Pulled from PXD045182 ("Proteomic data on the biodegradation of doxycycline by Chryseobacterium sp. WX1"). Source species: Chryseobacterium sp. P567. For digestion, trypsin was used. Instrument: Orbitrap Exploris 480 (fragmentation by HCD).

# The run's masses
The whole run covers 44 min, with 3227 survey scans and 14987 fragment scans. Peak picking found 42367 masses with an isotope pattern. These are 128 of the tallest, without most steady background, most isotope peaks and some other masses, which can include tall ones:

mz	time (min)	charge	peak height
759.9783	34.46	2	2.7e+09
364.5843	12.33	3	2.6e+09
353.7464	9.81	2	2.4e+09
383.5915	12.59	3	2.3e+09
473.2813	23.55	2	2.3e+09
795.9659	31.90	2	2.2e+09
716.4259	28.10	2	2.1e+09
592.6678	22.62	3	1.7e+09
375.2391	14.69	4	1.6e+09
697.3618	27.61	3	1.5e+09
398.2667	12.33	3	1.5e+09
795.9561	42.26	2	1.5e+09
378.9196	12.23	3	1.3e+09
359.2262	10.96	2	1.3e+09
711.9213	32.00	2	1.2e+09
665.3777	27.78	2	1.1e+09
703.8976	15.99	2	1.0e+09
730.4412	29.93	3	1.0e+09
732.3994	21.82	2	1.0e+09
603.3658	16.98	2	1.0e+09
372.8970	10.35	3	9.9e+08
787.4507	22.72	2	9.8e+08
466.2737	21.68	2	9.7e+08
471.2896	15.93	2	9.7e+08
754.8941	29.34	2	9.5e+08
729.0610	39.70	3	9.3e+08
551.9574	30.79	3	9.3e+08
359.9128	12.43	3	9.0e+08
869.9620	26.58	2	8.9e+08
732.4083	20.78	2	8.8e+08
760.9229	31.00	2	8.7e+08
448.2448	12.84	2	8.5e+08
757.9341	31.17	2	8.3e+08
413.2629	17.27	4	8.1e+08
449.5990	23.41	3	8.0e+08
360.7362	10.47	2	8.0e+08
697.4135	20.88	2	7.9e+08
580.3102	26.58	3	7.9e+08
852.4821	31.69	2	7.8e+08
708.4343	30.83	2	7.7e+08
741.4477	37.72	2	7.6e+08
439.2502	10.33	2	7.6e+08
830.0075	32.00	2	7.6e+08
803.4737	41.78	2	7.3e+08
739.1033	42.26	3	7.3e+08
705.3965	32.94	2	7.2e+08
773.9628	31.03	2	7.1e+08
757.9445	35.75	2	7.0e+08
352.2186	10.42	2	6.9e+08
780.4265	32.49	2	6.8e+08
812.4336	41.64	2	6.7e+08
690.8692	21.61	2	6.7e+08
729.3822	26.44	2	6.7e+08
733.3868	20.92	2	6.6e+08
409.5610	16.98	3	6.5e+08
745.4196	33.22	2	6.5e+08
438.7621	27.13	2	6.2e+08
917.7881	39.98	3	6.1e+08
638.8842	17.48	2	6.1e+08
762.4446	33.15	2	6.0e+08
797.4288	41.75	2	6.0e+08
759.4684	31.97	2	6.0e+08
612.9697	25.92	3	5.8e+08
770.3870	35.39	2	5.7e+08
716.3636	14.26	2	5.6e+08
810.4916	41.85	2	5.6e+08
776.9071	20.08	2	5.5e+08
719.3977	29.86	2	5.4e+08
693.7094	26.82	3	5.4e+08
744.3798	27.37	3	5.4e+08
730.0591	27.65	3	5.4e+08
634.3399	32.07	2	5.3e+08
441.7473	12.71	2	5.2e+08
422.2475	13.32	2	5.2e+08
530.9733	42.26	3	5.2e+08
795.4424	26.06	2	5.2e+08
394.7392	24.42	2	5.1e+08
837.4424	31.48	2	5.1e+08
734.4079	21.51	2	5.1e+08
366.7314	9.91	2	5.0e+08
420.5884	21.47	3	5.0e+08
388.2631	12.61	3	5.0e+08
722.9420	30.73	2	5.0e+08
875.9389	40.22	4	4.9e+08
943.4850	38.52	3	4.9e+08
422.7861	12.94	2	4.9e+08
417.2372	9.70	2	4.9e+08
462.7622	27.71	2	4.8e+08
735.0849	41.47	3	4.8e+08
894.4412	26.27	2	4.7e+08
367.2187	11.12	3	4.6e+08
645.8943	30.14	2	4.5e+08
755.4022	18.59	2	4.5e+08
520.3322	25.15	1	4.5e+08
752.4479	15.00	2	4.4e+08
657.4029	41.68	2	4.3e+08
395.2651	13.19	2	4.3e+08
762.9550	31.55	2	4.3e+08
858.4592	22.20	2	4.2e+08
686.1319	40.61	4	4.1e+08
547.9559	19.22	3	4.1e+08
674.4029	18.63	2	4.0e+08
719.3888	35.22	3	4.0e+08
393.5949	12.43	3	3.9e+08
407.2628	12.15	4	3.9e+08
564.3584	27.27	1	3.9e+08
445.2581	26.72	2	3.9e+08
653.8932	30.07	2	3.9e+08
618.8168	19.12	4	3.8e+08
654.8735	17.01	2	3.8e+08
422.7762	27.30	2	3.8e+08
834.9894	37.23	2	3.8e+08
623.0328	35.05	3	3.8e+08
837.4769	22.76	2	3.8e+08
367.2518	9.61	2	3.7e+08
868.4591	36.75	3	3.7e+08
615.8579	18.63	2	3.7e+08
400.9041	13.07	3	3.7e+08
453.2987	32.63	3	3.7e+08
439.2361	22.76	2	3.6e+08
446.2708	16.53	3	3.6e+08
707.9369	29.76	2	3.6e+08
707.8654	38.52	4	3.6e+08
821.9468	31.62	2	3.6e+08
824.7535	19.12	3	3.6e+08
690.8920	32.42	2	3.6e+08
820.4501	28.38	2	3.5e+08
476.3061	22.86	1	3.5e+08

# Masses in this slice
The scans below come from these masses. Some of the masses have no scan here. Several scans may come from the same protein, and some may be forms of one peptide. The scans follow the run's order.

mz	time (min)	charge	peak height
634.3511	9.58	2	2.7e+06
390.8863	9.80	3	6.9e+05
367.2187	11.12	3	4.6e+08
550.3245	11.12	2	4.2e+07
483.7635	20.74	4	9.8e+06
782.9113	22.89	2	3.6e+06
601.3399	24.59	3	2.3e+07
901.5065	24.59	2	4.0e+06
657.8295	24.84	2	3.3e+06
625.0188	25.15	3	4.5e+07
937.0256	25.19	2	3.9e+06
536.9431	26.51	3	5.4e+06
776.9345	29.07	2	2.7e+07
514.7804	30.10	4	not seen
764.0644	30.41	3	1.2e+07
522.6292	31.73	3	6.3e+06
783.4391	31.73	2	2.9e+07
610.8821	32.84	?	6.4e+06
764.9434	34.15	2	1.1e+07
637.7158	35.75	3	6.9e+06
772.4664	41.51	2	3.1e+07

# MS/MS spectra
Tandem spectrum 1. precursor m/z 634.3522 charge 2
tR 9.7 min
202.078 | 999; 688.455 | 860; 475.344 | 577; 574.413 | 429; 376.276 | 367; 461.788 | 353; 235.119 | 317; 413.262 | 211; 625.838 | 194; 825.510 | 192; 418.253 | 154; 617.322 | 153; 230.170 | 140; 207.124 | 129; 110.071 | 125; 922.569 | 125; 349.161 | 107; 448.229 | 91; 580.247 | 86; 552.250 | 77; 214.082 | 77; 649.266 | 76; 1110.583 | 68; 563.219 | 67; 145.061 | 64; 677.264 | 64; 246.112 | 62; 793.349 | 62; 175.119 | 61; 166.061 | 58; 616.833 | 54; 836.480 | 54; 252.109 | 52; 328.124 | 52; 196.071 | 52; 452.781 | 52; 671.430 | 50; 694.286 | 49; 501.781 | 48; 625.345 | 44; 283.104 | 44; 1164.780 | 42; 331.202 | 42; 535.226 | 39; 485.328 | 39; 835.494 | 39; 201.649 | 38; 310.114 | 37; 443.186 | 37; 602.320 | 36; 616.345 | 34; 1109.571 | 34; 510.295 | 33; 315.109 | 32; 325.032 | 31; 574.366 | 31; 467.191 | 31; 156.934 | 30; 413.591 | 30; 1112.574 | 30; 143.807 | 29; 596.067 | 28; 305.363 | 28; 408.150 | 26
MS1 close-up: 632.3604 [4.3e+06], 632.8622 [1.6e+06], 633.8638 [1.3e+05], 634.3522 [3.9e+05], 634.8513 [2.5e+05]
ID: GSSNPHNVVK(tmt)
Assignment confidence: very high
Protein: Small ribosomal subunit protein uS5 (rpsE, A0A1Z3W7G6, Chryseobacterium indologenes)
Peak annotations:
110.071	imm H
145.061	b2
207.124	PH-CO internal
214.082	b3-H2O
230.170	cleaved tag
235.119	PH internal
252.109	HN internal
328.124	b4-H2O
349.161	NPH internal
376.276	y1
413.262	y5²⁺
443.186	b5
448.229	PHNV internal
461.788	y6²⁺
475.344	y2
510.295	y7-NH3²⁺
552.250	a6
563.219	b6-NH3
574.413	y3
580.247	b6
625.345	p-H2O²⁺
625.838	p-NH3²⁺
671.430	y4-NH3
677.264	b7-NH3
688.455	y4
694.286	b7
793.349	b8
825.510	y5
922.569	y6

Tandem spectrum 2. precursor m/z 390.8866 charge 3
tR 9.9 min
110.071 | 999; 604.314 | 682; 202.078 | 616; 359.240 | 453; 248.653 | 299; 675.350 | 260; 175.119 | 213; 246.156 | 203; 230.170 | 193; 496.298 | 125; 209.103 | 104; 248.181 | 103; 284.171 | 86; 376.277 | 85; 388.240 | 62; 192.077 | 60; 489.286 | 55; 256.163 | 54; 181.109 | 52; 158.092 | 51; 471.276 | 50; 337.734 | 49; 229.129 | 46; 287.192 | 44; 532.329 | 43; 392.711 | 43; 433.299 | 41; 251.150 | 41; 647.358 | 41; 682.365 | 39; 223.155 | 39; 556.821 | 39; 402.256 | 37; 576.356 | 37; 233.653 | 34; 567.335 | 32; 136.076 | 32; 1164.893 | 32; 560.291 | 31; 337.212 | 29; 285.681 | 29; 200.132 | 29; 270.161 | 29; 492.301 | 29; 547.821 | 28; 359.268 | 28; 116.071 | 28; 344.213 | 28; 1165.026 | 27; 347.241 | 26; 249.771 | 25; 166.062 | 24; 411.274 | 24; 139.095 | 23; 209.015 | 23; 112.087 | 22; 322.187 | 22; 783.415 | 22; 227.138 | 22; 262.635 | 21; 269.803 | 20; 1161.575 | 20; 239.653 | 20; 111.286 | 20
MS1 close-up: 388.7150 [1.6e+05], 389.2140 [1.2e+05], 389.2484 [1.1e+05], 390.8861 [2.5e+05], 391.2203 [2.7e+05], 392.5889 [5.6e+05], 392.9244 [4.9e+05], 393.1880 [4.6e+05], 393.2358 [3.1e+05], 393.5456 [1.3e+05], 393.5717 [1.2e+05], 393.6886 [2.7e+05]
ID: (tmt)-GTTDAHIAR
Assignment confidence: very high
Protein: Glycerol kinase (glpK, A0A411DNH5, Chryseobacterium indologenes)
Peak annotations:
110.071	imm H
112.087	imm R-NH3
158.092	y1-NH3
175.119	y1
181.109	AH-CO internal
209.103	AH internal
223.155	HI-CO internal
229.129	y2-NH3
230.170	cleaved tag
246.156	y2
248.653	y4²⁺
251.150	HI internal
284.171	y5²⁺
287.192	b1
322.187	AHI internal
359.240	y3
388.240	b2
471.276	b3-H2O
489.286	b3
496.298	y4
567.335	y5
604.314	b4
647.358	a5
675.350	b5
682.365	y6
783.415	y7

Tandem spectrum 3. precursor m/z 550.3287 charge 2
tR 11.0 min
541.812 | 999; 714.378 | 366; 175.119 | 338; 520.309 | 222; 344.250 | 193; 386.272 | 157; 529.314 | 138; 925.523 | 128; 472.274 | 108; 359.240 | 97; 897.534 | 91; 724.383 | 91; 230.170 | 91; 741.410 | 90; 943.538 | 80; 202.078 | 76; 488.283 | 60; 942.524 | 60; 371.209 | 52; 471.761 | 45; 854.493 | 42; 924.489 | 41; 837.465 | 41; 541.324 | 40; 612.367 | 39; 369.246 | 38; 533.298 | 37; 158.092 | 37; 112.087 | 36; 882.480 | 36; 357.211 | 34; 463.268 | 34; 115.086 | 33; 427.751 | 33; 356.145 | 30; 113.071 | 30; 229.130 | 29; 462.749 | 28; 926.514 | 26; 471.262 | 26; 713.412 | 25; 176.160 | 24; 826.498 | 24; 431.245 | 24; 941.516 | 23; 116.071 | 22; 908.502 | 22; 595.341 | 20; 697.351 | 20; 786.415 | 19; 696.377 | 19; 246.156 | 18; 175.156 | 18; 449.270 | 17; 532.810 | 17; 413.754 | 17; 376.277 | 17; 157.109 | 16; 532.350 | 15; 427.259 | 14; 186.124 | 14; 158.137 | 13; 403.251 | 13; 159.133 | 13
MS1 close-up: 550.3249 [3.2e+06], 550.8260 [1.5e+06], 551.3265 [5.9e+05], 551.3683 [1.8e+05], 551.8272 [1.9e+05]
ID: (tmt)-RPEEIAR
Assignment confidence: high
Protein: Small ribosomal subunit protein uS5 (rpsE, A0A1Z3W7G6, Chryseobacterium indologenes)
Peak annotations:
112.087	imm R-NH3
157.109	y1-H2O
158.092	y1-NH3
175.119	y1
229.130	y2-NH3
230.170	cleaved tag
246.156	y2
356.145	PEE internal
359.240	y3
371.209	b4²⁺
386.272	b1
427.751	b5²⁺
463.268	b6²⁺
488.283	y4
541.324	p-H2O²⁺
541.812	p-NH3²⁺
595.341	b3-NH3
612.367	b3
697.351	y6-NH3
713.412	a4
714.378	y6
724.383	b4-NH3
741.410	b4
826.498	a5
837.465	b5-NH3
854.493	b5
897.534	a6
908.502	b6-NH3
925.523	b6

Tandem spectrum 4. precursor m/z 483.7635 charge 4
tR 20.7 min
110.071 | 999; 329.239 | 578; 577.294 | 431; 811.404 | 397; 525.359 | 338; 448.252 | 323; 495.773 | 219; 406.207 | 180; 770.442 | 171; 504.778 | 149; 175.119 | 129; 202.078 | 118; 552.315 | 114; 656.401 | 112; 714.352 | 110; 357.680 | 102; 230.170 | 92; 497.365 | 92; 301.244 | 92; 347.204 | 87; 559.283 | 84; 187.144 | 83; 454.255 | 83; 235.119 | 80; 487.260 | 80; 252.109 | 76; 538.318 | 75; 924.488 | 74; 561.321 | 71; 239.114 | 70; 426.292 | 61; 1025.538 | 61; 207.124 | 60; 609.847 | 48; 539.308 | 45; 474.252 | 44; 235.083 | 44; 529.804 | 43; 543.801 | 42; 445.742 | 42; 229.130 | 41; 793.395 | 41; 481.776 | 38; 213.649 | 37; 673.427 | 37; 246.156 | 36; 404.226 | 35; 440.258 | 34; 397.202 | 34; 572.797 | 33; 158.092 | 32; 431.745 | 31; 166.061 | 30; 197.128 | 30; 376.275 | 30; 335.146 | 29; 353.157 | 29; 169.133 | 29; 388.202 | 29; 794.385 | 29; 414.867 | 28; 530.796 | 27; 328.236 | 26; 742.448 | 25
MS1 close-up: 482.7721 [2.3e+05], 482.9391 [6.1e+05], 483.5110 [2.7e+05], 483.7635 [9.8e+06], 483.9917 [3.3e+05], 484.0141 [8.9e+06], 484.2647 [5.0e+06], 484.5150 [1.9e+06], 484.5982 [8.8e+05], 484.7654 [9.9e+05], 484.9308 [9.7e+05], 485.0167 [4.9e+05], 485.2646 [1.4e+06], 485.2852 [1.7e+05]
ID: (tmt)-VPVMNHTIPHQ(deam)TTAR
Assignment confidence: very high
Protein: Small ribosomal subunit protein uS5 (rpsE, A0A1Z3W7G6, Chryseobacterium indologenes)
Peak annotations:
110.071	imm H
158.092	y1-NH3
169.133	PV-CO internal
175.119	y1
197.128	PV internal
207.124	PH-CO internal
229.130	y2-NH3
230.170	cleaved tag
235.119	PH internal
239.114	HT internal
246.156	y2
252.109	NH internal
301.244	a1
329.239	b1
335.146	NHT-H2O internal
347.204	y3
353.157	NHT internal
357.680	y6²⁺
388.202	y10³⁺
397.202	y7-H2O²⁺
406.207	y7²⁺
426.292	b2
445.742	b6-NH3²⁺
448.252	y4
454.255	b6²⁺
495.773	b7-H2O²⁺
497.365	a3
504.778	b7²⁺
525.359	b3
552.315	b8-H2O²⁺
559.283	y5-H2O
561.321	b8²⁺
572.797	y10-H2O²⁺
577.294	y5
609.847	b9²⁺
656.401	b4
714.352	y6
742.448	a5
770.442	b5
793.395	y7-H2O
794.385	y7-NH3
811.404	y7
924.488	y8
1025.538	y9

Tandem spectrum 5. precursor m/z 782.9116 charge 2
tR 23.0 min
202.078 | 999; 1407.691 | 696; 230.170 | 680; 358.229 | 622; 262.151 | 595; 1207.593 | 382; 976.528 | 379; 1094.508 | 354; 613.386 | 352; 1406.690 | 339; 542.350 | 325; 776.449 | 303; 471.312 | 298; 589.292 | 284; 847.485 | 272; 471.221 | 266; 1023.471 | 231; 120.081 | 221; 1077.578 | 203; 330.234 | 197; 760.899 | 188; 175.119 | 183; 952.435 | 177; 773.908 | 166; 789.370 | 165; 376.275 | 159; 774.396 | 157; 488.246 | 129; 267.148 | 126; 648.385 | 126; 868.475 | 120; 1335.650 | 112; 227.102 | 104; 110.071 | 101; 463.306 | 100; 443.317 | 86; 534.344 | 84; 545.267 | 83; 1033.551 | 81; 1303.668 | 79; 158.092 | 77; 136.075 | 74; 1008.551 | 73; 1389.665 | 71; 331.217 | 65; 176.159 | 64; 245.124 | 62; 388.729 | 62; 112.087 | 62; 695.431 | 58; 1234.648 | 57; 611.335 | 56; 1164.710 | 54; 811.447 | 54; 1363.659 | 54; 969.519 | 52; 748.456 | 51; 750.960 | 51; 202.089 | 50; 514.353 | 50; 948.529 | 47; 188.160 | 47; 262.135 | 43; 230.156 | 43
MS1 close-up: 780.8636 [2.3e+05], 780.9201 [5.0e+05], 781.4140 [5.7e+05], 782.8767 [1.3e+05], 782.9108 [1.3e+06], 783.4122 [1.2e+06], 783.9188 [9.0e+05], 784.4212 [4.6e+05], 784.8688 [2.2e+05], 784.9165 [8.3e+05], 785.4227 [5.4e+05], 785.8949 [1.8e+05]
ID: (tmt)-QLAAYAETPESR
Assignment confidence: very high
Protein: Tetratricopeptide repeat protein (EU348_20575, A0A411DSV3, Chryseobacterium indologenes)
Peak annotations:
112.087	imm R-NH3
136.075	imm Y
158.092	y1-NH3
175.119	y1
227.102	PE internal
230.170	cleaved tag
245.124	y2-NH3
262.151	y2
330.234	a1
358.229	b1
443.317	a2
471.221	y4-NH3
471.312	b2
488.246	y4
514.353	a3
542.350	b3
589.292	y5
613.386	b4
748.456	a5
773.908	p-H2O²⁺
774.396	p-NH3²⁺
776.449	b5
789.370	y7
847.485	b6
948.529	a7
952.435	y8
976.528	b7
1023.471	y9
1077.578	b8
1094.508	y10
1207.593	y11
1303.668	b10

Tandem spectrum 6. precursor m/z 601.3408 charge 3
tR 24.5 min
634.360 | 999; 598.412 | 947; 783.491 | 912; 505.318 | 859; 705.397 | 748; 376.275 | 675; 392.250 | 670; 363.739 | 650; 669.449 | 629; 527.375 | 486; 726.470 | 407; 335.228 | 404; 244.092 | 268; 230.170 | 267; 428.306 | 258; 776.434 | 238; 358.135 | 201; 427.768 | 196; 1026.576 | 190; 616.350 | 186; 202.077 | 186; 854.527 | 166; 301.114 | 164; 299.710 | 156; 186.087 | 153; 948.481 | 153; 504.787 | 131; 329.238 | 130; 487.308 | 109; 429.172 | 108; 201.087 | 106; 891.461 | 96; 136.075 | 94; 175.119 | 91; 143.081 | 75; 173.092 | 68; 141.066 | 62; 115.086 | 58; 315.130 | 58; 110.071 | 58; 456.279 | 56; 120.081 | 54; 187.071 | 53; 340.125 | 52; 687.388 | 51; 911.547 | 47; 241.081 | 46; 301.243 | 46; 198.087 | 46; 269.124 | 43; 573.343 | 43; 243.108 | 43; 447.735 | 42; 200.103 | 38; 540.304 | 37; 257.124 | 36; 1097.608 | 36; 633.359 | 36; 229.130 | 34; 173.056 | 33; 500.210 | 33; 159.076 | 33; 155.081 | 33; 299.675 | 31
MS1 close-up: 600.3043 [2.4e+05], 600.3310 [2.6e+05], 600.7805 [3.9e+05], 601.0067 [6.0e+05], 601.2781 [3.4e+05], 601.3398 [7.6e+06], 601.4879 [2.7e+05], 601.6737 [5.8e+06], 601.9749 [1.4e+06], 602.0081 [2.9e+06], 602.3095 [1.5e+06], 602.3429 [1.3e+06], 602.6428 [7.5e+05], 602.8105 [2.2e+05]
ID: (tmt)-VVVAAGGAGDAAEEK(tmt)
Assignment confidence: very high
Protein: Large ribosomal subunit protein bL12 (rplL, A0A411DIF4, Chryseobacterium indologenes)
Peak annotations:
115.086	AA-CO internal
143.081	AA internal
159.076	DA-CO internal
173.056	GD internal
173.092	AE-CO internal
186.087	AGG internal
187.071	DA internal
200.103	AAG internal
201.087	AE internal
230.170	cleaved tag
243.108	GGAG internal
244.092	AGD internal
257.124	AAGG internal
301.114	GAGD internal
301.243	a1
315.130	AGDA internal
329.238	b1
376.275	y1
428.306	b2
487.308	y2-H2O
505.318	y2
527.375	b3
598.412	b4
616.350	y3-H2O
634.360	y3
669.449	b5
687.388	y4-H2O
705.397	y4
726.470	b6
776.434	y5
783.491	b7
854.527	b8
891.461	y6
911.547	b9
948.481	y7
1026.576	b10
1097.608	b11

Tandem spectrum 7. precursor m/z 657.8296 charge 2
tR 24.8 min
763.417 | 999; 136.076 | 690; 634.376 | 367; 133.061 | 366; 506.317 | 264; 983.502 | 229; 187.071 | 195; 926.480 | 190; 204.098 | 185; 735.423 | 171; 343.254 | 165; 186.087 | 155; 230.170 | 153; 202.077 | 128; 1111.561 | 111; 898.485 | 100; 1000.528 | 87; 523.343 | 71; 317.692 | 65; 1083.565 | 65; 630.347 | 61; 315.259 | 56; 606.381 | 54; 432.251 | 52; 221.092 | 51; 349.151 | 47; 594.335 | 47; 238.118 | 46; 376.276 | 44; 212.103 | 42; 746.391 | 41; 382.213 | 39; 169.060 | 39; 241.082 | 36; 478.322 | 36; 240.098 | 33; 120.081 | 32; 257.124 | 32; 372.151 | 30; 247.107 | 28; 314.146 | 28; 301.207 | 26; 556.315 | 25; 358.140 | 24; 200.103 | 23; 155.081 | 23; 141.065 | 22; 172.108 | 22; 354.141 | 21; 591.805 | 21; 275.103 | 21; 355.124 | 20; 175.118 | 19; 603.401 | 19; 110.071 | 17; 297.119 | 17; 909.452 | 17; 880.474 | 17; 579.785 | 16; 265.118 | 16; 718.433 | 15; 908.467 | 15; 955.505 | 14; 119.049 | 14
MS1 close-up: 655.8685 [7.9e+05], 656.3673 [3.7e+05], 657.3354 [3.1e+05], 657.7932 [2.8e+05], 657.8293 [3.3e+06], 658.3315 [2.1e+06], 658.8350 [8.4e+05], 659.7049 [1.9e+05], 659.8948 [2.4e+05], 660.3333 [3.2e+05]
ID: (tmt)-LYQEYGQAN
Assignment confidence: very high
Protein: HTH luxR-type domain-containing protein (EU348_01135, A0A411DHK5, Chryseobacterium indologenes)
Peak annotations:
133.061	y1
136.076	imm Y
172.108	QA-CO internal
186.087	y2-H2O
187.071	y2-NH3
200.103	QA internal
204.098	y2
221.092	YG internal
230.170	cleaved tag
257.124	GQA internal
314.146	y3-H2O
315.259	a1
343.254	b1
349.151	YGQ internal
372.151	y4-NH3
478.322	a2
506.317	b2
606.381	a3
634.376	b3
735.423	a4
746.391	b4-NH3
763.417	b4
898.485	a5
908.467	b5-H2O
909.452	b5-NH3
926.480	b5
955.505	a6
983.502	b6
1083.565	a7
1111.561	b7

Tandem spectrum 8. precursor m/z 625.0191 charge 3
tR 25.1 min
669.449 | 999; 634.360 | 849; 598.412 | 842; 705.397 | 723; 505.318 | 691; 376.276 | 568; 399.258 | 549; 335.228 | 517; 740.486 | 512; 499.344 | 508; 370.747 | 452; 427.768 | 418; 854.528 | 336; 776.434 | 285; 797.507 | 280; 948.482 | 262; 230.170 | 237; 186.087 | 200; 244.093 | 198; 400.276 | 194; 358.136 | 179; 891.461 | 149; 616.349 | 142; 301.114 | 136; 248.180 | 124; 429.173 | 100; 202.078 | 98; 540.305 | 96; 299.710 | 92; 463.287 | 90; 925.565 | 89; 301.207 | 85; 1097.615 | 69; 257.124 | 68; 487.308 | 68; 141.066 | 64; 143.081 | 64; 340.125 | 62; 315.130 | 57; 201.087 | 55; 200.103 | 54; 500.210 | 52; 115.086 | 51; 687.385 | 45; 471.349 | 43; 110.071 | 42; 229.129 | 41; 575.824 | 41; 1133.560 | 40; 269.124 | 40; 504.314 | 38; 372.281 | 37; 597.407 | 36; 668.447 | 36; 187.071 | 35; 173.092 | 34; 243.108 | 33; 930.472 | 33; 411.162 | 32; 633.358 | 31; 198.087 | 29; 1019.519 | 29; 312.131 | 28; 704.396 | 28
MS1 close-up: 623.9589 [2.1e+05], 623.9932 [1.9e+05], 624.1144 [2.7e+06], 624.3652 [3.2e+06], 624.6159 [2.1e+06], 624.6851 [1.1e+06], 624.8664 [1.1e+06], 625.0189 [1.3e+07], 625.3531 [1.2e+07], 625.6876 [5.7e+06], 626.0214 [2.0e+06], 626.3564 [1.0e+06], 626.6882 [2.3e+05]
Against scan 6, the neutral mass is about 71.03 Da heavier. Recurring here: scan 6's y1, y2, y3, y4, y5, y6 and y7. Shifted by that mass: scan 6's b1 to 400.276 (b2 here), b2 to 499.344 (b3 here), b3 to 598.412 (b4 here), b4 to 669.449 (b5 here), b5 to 740.486 (b6 here).
ID: (tmt)-AVVVAAGGAGDAAEEK(tmt)
Assignment confidence: very high
Protein: Large ribosomal subunit protein bL12 (rplL, A0A411DIF4, Chryseobacterium indologenes)
Peak annotations:
115.086	AA-CO internal
143.081	AA internal
173.092	AE-CO internal
186.087	AGG internal
187.071	DA internal
200.103	AAG internal
201.087	AE internal
230.170	cleaved tag
243.108	GGAG internal
244.093	AGD internal
257.124	AAGG internal
301.114	GAGD internal
301.207	b1
315.130	AGDA internal
372.281	a2
376.276	y1
400.276	b2
471.349	a3
487.308	y2-H2O
499.344	b3
505.318	y2
598.412	b4
616.349	y3-H2O
634.360	y3
669.449	b5
687.385	y4-H2O
705.397	y4
740.486	b6
776.434	y5
797.507	b7
854.528	b8
891.461	y6
925.565	b9
930.472	y7-H2O
948.482	y7
1019.519	y8
1097.615	b11
1133.560	y10

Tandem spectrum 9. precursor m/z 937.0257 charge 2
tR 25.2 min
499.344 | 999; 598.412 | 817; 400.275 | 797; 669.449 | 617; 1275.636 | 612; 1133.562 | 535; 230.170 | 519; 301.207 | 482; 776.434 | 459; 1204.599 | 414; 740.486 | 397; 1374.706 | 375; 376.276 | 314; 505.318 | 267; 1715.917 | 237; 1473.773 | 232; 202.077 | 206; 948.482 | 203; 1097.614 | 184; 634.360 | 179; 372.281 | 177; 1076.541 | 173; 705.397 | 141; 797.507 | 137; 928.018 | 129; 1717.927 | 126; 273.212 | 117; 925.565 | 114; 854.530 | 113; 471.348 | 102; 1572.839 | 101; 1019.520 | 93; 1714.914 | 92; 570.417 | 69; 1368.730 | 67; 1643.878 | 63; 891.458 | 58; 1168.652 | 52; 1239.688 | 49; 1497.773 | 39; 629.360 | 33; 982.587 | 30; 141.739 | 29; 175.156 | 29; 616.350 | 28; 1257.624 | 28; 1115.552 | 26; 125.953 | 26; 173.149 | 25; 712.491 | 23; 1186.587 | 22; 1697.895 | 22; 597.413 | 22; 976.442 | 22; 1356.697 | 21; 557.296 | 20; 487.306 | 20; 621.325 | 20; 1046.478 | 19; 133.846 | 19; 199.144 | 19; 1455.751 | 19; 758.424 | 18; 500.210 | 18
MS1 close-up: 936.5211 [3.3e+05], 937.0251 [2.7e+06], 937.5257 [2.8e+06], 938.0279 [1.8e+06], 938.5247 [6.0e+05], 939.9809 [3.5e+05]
Same neutral mass as scan 8, at another charge and at about the same time. Shared peaks include scan 8's y2, y3, y4, y5, y6, y7, y8 and y10.
ID: (tmt)-AVVVAAGGAGDAAEEK(tmt)
Assignment confidence: very high
Protein: Large ribosomal subunit protein bL12 (rplL, A0A411DIF4, Chryseobacterium indologenes)
Peak annotations:
199.144	VV internal
230.170	cleaved tag
273.212	a1
301.207	b1
372.281	a2
376.276	y1
400.275	b2
471.348	a3
487.306	y2-H2O
499.344	b3
505.318	y2
570.417	a4
598.412	b4
616.350	y3-H2O
634.360	y3
669.449	b5
705.397	y4
712.491	a6
740.486	b6
758.424	y5-H2O
776.434	y5
797.507	b7
854.530	b8
891.458	y6
925.565	b9
928.018	p-H2O²⁺
948.482	y7
982.587	b10
1019.520	y8
1076.541	y9
1097.614	b11
1115.552	y10-H2O
1133.562	y10
1168.652	b12
1186.587	y11-H2O
1204.599	y11
1239.688	b13
1257.624	y12-H2O
1275.636	y12
1356.697	y13-H2O
1368.730	b14
1374.706	y13
1455.751	y14-H2O
1473.773	y14
1497.773	b15
1572.839	y15

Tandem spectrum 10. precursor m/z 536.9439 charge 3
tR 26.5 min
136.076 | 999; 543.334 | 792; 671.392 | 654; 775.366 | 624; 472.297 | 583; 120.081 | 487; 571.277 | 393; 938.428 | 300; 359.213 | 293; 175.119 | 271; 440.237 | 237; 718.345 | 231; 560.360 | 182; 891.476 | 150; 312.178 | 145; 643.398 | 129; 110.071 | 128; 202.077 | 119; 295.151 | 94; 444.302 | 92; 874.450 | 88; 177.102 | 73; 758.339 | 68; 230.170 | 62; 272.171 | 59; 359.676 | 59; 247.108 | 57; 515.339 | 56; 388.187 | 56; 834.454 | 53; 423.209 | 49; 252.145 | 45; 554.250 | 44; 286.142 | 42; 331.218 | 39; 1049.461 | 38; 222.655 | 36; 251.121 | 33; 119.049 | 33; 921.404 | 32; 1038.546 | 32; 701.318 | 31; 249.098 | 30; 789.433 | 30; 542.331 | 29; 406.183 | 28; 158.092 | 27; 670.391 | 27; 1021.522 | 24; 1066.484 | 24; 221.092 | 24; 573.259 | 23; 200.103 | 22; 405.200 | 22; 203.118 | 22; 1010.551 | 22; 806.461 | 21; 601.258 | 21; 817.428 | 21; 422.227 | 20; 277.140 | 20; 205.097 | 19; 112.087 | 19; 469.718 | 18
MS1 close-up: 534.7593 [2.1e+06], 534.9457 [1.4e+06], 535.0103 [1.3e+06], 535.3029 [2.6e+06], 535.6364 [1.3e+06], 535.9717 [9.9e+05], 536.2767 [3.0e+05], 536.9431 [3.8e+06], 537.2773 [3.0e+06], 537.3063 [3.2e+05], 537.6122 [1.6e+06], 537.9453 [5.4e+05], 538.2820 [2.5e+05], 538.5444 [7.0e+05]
ID: (tmt)-EIAQYGFMQHR
Assignment confidence: very high
Protein: HTH luxR-type domain-containing protein (EU348_01135, A0A411DHK5, Chryseobacterium indologenes)
Peak annotations:
110.071	imm H
112.087	imm R-NH3
120.081	imm F
136.076	imm Y
158.092	y1-NH3
175.119	y1
177.102	GF-CO internal
200.103	AQ internal
205.097	GF internal
221.092	YG internal
230.170	cleaved tag
286.142	y4²⁺
295.151	y2-NH3
312.178	y2
331.218	a1
359.213	b1
359.676	y5²⁺
388.187	y6²⁺
422.227	y3-H2O
423.209	y3-NH3
440.237	y3
444.302	a2
469.718	y7²⁺
472.297	b2
515.339	a3
543.334	b3
554.250	y4-NH3
571.277	y4
643.398	a4
671.392	b4
701.318	y5-NH3
718.345	y5
758.339	y6-NH3
775.366	y6
806.461	a5
817.428	b5-NH3
834.454	b5
874.450	b6-NH3
891.476	b6
921.404	y7-NH3
938.428	y7
1010.551	a7
1021.522	b7-NH3
1038.546	b7
1049.461	y8-NH3
1066.484	y8

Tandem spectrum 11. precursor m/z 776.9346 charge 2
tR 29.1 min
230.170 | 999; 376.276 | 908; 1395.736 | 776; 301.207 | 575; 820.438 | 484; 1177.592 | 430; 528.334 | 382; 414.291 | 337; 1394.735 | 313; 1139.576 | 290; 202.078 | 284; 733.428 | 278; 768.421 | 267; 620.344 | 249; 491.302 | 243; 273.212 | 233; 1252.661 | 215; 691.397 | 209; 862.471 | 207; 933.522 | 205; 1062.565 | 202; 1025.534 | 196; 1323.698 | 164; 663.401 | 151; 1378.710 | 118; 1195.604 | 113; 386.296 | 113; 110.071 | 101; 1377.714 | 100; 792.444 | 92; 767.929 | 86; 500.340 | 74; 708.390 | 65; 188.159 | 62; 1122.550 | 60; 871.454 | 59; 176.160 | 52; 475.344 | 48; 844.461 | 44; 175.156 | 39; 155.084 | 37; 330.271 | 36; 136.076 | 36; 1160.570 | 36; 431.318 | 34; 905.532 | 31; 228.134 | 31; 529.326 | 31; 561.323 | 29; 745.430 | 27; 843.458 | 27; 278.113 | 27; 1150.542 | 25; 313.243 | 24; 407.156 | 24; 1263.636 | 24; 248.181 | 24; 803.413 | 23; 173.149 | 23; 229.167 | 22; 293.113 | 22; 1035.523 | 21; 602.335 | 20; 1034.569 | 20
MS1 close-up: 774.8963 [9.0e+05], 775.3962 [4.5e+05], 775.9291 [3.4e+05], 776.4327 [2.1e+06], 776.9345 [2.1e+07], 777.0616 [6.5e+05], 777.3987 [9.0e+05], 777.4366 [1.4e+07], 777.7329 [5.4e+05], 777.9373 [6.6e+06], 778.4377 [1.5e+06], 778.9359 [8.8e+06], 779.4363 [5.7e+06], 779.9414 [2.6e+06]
ID: (tmt)-ALNYEIEDK(tmt)
Assignment confidence: very high
Protein: DUF4230 domain-containing protein (EU348_10950, A0A411DMR9, Chryseobacterium indologenes)
Peak annotations:
136.076	imm Y
228.134	LN internal
230.170	cleaved tag
273.212	a1
278.113	NY internal
293.113	YE internal
301.207	b1
376.276	y1
386.296	a2
407.156	NYE internal
414.291	b2
491.302	y2
500.340	a3
528.334	b3
602.335	y3-H2O
620.344	y3
663.401	a4
691.397	b4
733.428	y4
767.929	p-H2O²⁺
768.421	p-NH3²⁺
792.444	a5
803.413	b5-NH3
820.438	b5
844.461	y5-H2O
862.471	y5
905.532	a6
933.522	b6
1025.534	y6
1034.569	a7
1062.565	b7
1122.550	y7-NH3
1139.576	y7
1160.570	b8-NH3
1177.592	b8
1252.661	y8

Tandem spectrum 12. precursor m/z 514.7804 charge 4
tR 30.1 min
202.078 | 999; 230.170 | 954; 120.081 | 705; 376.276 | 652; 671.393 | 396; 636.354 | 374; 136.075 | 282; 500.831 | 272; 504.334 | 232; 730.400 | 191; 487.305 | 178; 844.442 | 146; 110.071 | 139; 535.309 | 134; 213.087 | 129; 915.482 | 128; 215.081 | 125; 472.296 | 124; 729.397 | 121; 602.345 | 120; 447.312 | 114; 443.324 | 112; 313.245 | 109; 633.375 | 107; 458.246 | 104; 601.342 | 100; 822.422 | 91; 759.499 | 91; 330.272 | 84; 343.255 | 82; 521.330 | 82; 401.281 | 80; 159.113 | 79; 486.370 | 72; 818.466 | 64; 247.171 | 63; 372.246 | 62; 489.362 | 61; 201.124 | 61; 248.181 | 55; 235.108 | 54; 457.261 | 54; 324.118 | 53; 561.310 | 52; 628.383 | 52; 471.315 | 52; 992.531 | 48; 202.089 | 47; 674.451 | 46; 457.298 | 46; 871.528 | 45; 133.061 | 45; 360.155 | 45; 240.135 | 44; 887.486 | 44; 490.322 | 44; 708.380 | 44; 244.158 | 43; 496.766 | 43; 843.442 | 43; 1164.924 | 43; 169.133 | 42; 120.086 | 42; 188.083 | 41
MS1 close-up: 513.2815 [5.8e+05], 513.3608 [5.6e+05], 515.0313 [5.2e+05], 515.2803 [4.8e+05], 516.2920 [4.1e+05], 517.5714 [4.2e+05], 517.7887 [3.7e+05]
ID: K(tmt)YDLSVEPDFEQK(tmt)
Assignment confidence: high
Other possibilities: (tmt)-KYDLSVEPDFEQK(tmt), very low
Protein: M1 family peptidase (EU348_15745, A0A411DQ93, Chryseobacterium indologenes)
Peak annotations (top candidate):
120.081	imm F
136.075	imm Y
230.170	cleaved tag
244.158	y2-NH3²⁺
330.272	a1
360.155	PDF internal
376.276	y1
487.305	y2-NH3
496.766	y6²⁺
504.334	y2
521.330	b2
633.375	y3
636.354	b3
818.466	b5-H2O
992.531	y6

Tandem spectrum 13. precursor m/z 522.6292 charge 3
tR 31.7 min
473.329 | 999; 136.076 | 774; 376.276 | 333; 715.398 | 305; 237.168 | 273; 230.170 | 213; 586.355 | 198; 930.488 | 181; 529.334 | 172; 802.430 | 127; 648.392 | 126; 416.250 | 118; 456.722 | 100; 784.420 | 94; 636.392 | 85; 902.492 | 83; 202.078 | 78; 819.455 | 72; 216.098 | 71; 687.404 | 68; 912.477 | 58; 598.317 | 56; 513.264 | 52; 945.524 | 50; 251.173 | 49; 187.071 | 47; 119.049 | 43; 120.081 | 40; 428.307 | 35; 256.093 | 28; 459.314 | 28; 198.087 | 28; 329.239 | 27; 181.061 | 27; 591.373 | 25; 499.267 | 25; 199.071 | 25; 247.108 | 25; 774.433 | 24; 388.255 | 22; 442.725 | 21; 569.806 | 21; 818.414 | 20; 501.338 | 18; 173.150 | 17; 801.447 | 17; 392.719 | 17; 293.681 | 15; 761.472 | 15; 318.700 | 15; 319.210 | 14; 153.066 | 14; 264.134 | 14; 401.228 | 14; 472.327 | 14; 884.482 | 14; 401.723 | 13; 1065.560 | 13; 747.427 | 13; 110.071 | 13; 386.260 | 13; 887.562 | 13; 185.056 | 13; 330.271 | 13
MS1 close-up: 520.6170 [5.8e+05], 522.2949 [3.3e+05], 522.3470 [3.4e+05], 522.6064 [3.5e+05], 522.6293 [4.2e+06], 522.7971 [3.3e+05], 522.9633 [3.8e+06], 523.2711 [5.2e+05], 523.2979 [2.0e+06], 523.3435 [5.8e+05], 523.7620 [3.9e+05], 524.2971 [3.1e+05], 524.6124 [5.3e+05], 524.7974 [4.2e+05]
ID: (tmt)-WLGESQYPK(tmt)
Assignment confidence: very high
Protein: Linear amide C-N hydrolase (EG352_09900, A0A5R9PIZ6, Chryseobacterium indologenes)
Peak annotations:
136.076	imm Y
187.071	GE internal
198.087	SQ-H2O internal
216.098	SQ internal
230.170	cleaved tag
237.168	y2²⁺
318.700	y3²⁺
376.276	y1
388.255	a1
416.250	b1
473.329	y2
501.338	a2
529.334	b2
586.355	b3
636.392	y3
687.404	a4
715.398	b4
747.427	y4-NH3
774.433	a5
784.420	b5-H2O
802.430	b5
902.492	a6
912.477	b6-H2O
930.488	b6

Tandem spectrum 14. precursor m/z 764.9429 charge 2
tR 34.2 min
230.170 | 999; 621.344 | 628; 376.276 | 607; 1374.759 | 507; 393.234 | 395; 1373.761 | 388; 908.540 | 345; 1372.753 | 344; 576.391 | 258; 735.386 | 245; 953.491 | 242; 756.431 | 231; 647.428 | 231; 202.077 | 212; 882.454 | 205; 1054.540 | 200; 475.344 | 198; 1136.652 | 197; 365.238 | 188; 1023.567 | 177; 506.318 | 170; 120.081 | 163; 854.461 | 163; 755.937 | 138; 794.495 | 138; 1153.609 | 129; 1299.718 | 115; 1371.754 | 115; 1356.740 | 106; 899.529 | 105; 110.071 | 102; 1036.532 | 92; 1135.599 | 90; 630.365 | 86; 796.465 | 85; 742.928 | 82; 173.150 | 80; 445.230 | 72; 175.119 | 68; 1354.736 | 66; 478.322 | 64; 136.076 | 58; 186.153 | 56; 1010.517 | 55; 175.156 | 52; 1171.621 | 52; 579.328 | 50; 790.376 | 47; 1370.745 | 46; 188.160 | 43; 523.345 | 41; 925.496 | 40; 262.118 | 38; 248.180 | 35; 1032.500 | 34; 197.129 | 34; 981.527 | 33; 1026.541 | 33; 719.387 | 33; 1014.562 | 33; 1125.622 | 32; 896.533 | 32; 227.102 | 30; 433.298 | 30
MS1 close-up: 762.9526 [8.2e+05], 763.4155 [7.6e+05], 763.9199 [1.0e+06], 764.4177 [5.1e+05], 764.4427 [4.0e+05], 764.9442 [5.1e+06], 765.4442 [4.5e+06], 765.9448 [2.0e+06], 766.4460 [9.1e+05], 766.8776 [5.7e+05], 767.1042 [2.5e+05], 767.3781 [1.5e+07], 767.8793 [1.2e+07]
ID: (tmt)-YLDNFATVK(tmt)
Assignment confidence: very high
Protein: Linear amide C-N hydrolase (EG352_09900, A0A5R9PIZ6, Chryseobacterium indologenes)
Peak annotations:
120.081	imm F
136.076	imm Y
230.170	cleaved tag
262.118	NF internal
365.238	a1
376.276	y1
393.234	b1
475.344	y2
478.322	a2
506.318	b2
576.391	y3
621.344	b3
647.428	y4
735.386	b4
755.937	p-H2O²⁺
756.431	p-NH3²⁺
794.495	y5
854.461	a5
882.454	b5
908.540	y6
925.496	a6
953.491	b6
1023.567	y7
1026.541	a7
1036.532	b7-H2O
1054.540	b7
1135.599	b8-H2O
1136.652	y8
1153.609	b8

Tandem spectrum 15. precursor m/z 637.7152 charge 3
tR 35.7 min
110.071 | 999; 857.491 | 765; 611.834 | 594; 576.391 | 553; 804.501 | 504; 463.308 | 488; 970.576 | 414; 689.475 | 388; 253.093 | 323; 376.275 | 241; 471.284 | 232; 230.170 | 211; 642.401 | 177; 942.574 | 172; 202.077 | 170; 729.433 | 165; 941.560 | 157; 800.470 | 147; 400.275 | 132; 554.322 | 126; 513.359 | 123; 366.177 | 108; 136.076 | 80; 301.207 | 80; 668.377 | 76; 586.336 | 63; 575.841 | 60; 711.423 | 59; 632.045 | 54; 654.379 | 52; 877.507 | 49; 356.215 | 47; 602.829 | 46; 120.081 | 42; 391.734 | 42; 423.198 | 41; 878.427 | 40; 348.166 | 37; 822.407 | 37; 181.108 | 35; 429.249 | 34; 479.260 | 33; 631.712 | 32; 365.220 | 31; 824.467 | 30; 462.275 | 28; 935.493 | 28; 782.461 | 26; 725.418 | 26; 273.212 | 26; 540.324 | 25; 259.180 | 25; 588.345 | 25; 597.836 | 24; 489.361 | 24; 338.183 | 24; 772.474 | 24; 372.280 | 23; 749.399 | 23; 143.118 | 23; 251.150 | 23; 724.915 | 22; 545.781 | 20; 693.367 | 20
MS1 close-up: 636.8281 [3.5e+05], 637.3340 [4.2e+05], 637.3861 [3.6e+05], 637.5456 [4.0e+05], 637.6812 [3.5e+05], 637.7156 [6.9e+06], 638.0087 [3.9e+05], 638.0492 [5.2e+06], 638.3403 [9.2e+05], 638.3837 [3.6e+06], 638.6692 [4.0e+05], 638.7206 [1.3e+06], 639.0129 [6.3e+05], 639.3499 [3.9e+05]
ID: (tmt)-AVLESAGIHDILSK(tmt)
Assignment confidence: very high
Protein: Small ribosomal subunit protein uS5 (rpsE, A0A1Z3W7G6, Chryseobacterium indologenes)
Peak annotations:
110.071	imm H
230.170	cleaved tag
251.150	IH internal
253.093	HD internal
273.212	a1
301.207	b1
366.177	IHD internal
372.280	a2
376.275	y1
400.275	b2
423.198	GIHD internal
462.275	y6-H2O²⁺
463.308	y2
471.284	y6²⁺
479.260	IHDI internal
513.359	b3
554.322	b9²⁺
576.391	y3
602.829	b10-H2O²⁺
611.834	b10²⁺
631.712	p-H2O³⁺
632.045	p-NH3³⁺
642.401	b4
668.377	b11²⁺
689.475	y4
711.423	b5-H2O
724.915	b12²⁺
725.418	b12²⁺ M+1
729.433	b5
772.474	a6
782.461	b6-H2O
800.470	b6
804.501	y5
857.491	b7
941.560	y6
970.576	b8

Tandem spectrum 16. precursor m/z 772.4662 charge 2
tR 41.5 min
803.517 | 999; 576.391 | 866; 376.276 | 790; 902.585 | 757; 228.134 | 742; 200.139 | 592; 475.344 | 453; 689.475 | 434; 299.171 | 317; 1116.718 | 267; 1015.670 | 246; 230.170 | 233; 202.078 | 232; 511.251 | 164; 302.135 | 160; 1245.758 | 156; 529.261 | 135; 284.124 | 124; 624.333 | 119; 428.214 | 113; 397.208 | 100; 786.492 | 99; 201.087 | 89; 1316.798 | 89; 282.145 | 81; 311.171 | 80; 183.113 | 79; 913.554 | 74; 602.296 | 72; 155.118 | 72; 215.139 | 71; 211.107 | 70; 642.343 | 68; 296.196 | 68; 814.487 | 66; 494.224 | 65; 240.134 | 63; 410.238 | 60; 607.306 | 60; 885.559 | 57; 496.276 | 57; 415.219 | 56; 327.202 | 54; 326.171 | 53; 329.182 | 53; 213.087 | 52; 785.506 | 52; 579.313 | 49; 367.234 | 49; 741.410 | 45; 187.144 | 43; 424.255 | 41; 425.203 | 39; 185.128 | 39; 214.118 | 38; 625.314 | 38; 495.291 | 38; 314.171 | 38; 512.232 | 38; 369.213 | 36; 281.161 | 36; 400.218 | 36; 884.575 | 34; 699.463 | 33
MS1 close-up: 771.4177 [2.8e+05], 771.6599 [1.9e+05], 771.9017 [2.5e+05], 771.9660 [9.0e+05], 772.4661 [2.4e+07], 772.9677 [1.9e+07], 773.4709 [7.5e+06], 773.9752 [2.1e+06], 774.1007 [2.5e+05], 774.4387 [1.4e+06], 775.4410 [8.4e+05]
ID: NLAETLVNLTVK(tmt)
Assignment confidence: very high
Protein: Large ribosomal subunit protein bL12 (rplL, A0A411DIF4, Chryseobacterium indologenes)
Peak annotations:
185.128	LA internal
187.144	TL-CO internal
200.139	a2
201.087	AE internal
211.107	b2-NH3
214.118	VN internal
215.139	TL internal
228.134	b2
230.170	cleaved tag
281.161	b3-H2O
282.145	b3-NH3
284.124	AET-H2O internal
299.171	b3
302.135	AET internal
311.171	NLT-H2O internal
314.171	LAE internal
327.202	LVN internal
329.182	NLT internal
376.276	y1
400.218	a4
415.219	LAET internal
428.214	b4
475.344	y2
511.251	b5-H2O
512.232	b5-NH3
529.261	b5
576.391	y3
624.333	b6-H2O
625.314	b6-NH3
642.343	b6
689.475	y4
741.410	b7
785.506	y5-H2O
786.492	y5-NH3
803.517	y5
884.575	y6-H2O
885.559	y6-NH3
902.585	y6
1015.670	y7
1116.718	y8
1245.758	y9
1316.798	y10

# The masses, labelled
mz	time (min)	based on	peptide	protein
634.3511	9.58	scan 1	GSSNPHNVVK(tmt)	rpsE
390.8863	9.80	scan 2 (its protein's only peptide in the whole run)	(tmt)-GTTDAHIAR	glpK (rests on one peptide)
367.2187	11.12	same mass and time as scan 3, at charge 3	(tmt)-RPEEIAR	rpsE
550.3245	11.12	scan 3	(tmt)-RPEEIAR	rpsE
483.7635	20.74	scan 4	(tmt)-VPVMNHTIPHQ(deam)TTAR	rpsE
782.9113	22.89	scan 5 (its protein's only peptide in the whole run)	(tmt)-QLAAYAETPESR	Tetratricopeptide repeat protein (A0A411DSV3) (rests on one peptide)
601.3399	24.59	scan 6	(tmt)-VVVAAGGAGDAAEEK(tmt)	rplL
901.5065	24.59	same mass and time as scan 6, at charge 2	(tmt)-VVVAAGGAGDAAEEK(tmt)	rplL
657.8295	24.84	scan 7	(tmt)-LYQEYGQAN	HTH luxR-type domain-containing protein (A0A411DHK5)
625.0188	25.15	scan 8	(tmt)-AVVVAAGGAGDAAEEK(tmt)	rplL
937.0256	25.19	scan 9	(tmt)-AVVVAAGGAGDAAEEK(tmt)	rplL
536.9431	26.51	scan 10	(tmt)-EIAQYGFMQHR	HTH luxR-type domain-containing protein (A0A411DHK5)
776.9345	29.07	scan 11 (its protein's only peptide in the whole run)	(tmt)-ALNYEIEDK(tmt)	DUF4230 domain-containing protein (A0A411DMR9) (rests on one peptide)
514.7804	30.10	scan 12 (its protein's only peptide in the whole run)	K(tmt)YDLSVEPDFEQK(tmt) (site uncertain)	M1 family peptidase (A0A411DQ93) (rests on one peptide)
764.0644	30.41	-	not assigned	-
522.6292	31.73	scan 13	(tmt)-WLGESQYPK(tmt)	Linear amide C-N hydrolase (A0A5R9PIZ6)
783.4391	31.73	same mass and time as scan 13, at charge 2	(tmt)-WLGESQYPK(tmt)	Linear amide C-N hydrolase (A0A5R9PIZ6)
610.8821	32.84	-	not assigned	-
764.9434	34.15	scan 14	(tmt)-YLDNFATVK(tmt)	Linear amide C-N hydrolase (A0A5R9PIZ6)
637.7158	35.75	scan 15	(tmt)-AVLESAGIHDILSK(tmt)	rpsE
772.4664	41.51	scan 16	NLAETLVNLTVK(tmt)	rplL

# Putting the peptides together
- Scans 1, 3, 4 and 15: 4 peptides of Small ribosomal subunit protein uS5 (rpsE, A0A1Z3W7G6, Chryseobacterium indologenes). These scans cover residues 80-94, 119-132, 135-144 and 155-161 of its 173 residues.
- Scans 6, 8, 9 and 16: 3 peptides of Large ribosomal subunit protein bL12 (rplL, A0A411DIF4, Chryseobacterium indologenes). These scans cover residues 6-17 and 38-53 of its 122 residues.
- Scans 7 and 10: 2 peptides of HTH luxR-type domain-containing protein (EU348_01135, A0A411DHK5, Chryseobacterium indologenes). These scans cover residues 119-127 and 443-453 of its 484 residues.
- Scans 13 and 14: 2 peptides of Linear amide C-N hydrolase (EG352_09900, A0A5R9PIZ6, Chryseobacterium indologenes). These scans cover residues 103-111 and 130-138 of its 349 residues.